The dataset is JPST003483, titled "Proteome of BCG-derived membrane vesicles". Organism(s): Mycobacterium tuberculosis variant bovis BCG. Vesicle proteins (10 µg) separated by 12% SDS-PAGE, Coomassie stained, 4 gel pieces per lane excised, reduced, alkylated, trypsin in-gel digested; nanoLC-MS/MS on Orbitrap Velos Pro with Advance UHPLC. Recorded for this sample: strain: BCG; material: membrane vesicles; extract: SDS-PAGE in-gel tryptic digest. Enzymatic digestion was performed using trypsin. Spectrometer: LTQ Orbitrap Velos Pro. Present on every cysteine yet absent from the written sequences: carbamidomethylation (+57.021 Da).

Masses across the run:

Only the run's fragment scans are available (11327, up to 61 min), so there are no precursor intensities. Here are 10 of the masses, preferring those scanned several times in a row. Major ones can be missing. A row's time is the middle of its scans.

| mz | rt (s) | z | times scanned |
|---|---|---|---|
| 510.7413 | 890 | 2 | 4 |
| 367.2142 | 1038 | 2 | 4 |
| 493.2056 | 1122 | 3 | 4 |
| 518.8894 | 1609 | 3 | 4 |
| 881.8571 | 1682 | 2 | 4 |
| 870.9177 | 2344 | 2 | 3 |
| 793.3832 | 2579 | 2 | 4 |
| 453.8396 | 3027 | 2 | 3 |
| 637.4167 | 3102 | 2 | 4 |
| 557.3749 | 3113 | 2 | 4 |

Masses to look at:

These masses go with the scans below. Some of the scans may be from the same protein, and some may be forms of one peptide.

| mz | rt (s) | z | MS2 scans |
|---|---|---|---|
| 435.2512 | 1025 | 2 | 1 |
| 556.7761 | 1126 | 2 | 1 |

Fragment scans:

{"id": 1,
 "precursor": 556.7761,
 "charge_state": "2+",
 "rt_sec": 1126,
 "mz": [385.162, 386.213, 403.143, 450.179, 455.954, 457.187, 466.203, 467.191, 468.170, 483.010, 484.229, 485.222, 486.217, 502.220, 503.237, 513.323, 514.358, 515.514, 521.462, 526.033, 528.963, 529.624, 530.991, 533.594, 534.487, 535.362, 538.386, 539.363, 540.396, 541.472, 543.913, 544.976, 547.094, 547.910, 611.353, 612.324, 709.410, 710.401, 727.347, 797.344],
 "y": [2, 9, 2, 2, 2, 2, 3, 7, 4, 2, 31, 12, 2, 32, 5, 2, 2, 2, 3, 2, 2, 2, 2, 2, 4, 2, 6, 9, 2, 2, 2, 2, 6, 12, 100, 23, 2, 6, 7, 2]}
First choice: SNNSVPGAPNR
Confidence: about even
Alternatives: none close
Peak labels: 386.213 (y3+); 403.143 (b4+); 484.229 (b5-H2O+); 502.220 (b5+); 710.401 (y7+); 727.347 (b8+)

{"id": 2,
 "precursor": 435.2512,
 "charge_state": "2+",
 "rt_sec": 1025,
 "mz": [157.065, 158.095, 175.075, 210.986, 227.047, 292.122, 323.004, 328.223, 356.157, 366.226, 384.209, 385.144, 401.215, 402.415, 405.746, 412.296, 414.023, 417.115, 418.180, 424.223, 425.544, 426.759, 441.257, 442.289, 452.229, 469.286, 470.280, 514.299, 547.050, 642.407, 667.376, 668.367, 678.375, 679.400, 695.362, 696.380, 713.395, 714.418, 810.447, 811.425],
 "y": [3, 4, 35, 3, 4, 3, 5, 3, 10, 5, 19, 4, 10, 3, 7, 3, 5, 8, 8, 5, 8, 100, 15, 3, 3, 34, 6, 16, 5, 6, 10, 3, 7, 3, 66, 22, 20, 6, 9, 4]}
First choice: RAQIPER
Confidence: almost certain
Alternatives: none close
Peak labels: 158.095 (y1-NH3+); 401.215 (y3+); 469.286 (b4+); 514.299 (y4+); 713.395 (y6+)

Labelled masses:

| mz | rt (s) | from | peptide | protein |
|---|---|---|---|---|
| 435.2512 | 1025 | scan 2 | RAQIPER | Succinate dehydrogenase (A0A045J1Q1) |
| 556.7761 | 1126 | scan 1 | SNNSVPGAPNR (only a guess) | rpoB, if the peptide is right |